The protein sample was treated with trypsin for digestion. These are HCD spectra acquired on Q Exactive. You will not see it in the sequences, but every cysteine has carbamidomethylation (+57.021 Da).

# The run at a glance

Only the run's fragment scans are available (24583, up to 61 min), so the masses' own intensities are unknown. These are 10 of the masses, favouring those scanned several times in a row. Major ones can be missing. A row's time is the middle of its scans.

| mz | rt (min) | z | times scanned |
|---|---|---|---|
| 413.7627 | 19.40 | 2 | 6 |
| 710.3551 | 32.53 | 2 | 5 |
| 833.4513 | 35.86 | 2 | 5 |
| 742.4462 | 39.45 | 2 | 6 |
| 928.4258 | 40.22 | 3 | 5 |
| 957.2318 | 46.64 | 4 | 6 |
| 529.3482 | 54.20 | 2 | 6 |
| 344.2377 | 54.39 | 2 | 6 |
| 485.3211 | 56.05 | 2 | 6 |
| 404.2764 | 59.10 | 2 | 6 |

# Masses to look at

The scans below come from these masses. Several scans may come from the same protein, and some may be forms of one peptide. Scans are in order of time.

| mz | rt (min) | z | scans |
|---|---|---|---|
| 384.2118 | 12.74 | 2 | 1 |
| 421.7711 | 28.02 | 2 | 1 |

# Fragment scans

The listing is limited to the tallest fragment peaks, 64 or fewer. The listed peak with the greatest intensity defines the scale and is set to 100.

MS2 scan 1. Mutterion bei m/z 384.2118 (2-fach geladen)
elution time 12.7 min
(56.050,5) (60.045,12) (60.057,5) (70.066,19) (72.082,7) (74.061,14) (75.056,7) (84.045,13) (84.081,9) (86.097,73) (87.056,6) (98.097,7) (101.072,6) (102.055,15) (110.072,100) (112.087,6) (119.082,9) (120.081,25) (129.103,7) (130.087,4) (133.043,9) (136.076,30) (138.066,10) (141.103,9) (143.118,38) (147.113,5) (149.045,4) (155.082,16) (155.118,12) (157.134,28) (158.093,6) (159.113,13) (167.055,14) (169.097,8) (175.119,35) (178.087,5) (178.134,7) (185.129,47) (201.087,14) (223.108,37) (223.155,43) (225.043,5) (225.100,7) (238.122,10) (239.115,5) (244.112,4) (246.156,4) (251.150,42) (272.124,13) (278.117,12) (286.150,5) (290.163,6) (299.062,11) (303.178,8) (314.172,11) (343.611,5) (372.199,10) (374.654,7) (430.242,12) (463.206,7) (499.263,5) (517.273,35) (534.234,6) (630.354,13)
Ions assigned: 110.072 imm H; 86.097 imm L/I; 223.155 a2; 251.150 b2; 517.273 y5; 175.119 y1; 102.055 imm E; 84.045 imm E-H2O; 630.354 y6; 72.082 imm V; 158.093 y1-NH3; 112.087 imm R-NH3; 499.263 y5-H2O; 286.150 y2-H2O
Shortlist:
- HLVGGER (prob. 25%)
- HLGSTPR (prob. 25%)
- HLSPASR (prob. 10%)
The evidence is split between these peptides.

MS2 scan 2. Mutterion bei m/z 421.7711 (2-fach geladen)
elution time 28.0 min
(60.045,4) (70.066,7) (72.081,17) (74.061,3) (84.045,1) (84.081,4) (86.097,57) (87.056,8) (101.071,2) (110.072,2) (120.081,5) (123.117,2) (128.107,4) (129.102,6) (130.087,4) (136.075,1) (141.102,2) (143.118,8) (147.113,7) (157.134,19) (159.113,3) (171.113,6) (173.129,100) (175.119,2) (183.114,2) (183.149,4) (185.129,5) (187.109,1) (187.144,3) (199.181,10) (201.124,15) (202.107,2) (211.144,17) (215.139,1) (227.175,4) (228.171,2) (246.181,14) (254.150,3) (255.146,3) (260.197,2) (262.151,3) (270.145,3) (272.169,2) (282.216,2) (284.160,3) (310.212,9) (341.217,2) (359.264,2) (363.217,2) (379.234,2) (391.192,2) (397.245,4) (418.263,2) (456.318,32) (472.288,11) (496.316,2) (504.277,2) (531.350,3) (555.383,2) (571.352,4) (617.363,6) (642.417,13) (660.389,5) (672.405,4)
Ions assigned: 173.129 a2; 86.097 imm L/I; 456.318 y4; 72.081 imm V; 211.144 int. PL; 201.124 b2; 246.181 y2; 642.417 y6; 310.212 int. VPL; 70.066 imm P; 147.113 y1; 129.102 y1-H2O; 60.045 a1; 397.245 int. LSVP; 130.087 y1-NH3; 183.149 int. PL-CO; 84.081 imm K-NH3; 284.160 int. SVP; 159.113 int. SV-CO; 270.145 b3-H2O; 555.383 y5; 183.114 b2-H2O; 228.171 y2-H2O; 359.264 y3; 187.109 int. SV
Shortlist:
- SLSVPLVK (prob. 99%)

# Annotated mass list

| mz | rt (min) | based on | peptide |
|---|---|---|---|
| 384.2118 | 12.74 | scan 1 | HLVGGER (only a guess) |
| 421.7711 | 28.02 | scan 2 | SLSVPLVK |